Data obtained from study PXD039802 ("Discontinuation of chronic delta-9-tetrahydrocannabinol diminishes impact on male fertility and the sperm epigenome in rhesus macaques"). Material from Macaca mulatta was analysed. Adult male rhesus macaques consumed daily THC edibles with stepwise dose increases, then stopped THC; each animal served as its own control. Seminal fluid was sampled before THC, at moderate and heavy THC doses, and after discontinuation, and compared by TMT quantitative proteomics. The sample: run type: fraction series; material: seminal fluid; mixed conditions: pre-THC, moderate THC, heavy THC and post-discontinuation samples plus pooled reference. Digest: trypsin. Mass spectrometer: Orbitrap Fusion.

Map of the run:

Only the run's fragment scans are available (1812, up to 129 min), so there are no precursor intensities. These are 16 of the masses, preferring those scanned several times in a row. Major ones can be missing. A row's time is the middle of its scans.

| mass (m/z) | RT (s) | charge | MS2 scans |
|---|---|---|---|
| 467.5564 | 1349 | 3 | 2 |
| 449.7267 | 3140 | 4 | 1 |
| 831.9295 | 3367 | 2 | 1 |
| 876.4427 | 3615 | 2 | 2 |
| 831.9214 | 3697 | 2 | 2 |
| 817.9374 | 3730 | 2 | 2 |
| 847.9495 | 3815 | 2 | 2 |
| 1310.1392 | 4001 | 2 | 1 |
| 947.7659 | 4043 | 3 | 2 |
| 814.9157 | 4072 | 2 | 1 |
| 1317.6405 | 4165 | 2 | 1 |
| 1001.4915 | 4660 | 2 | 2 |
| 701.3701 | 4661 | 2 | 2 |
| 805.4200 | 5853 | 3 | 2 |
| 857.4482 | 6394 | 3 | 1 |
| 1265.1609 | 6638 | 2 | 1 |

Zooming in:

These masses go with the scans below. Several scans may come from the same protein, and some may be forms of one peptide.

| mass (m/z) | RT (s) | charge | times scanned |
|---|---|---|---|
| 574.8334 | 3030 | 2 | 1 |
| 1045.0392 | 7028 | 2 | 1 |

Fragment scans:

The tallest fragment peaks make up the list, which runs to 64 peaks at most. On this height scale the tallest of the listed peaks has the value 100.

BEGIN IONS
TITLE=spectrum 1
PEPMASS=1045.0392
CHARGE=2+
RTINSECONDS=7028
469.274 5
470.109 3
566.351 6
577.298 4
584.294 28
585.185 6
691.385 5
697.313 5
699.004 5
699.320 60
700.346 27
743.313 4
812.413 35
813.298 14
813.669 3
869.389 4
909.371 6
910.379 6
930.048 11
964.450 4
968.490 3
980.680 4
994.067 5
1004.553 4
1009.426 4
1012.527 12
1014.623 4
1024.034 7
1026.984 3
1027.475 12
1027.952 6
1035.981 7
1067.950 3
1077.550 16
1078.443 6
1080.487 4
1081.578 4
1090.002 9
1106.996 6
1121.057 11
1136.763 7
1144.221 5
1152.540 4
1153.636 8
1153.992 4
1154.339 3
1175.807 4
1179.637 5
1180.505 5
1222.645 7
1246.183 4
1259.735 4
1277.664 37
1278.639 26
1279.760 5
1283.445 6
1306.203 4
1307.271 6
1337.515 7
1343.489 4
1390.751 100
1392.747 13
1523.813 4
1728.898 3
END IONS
Assignments:
y6 699.32
y7 +I 812.41
y9 +TV 1012.53
b6 964.45
b7 +I 1077.55
b9 +TV 1277.66
b10 +I 1390.75
b13-17 1728.90
ID: (+304.21)-GNEDIMITVIPEEIDP [90%]
From: Serine protease HTRA1 (HTRA1, H9FX91)

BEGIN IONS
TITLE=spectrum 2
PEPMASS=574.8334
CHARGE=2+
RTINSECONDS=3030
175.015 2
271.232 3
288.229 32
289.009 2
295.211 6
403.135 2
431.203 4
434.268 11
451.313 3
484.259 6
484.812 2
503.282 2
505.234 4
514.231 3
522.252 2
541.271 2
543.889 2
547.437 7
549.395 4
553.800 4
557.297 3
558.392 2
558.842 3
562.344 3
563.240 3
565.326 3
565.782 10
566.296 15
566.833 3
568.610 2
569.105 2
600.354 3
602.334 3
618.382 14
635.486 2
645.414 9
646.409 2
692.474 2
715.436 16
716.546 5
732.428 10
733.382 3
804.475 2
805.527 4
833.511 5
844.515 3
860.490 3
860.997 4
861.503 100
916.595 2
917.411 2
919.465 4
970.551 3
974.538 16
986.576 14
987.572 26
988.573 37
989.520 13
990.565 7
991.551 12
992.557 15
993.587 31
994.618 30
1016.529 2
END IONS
Assignments:
y5 602.33
y6 +L 715.44
b1 +(+304.21)-E 434.27
b3 +LA 618.38
b4 +N 732.43
b5 +E 861.50
b6 +L 974.54
b3-18 600.35
ID: (+304.21)-ELANELR [90%]
From: Thrombospondin-1 (THBS1, F6WIY2)

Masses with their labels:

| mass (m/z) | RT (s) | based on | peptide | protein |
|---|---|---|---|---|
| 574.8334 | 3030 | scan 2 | (+304.21)-ELANELR | THBS1 |
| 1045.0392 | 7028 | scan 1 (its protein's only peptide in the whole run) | (+304.21)-GNEDIMITVIPEEIDP | HTRA1 (rests on one peptide) |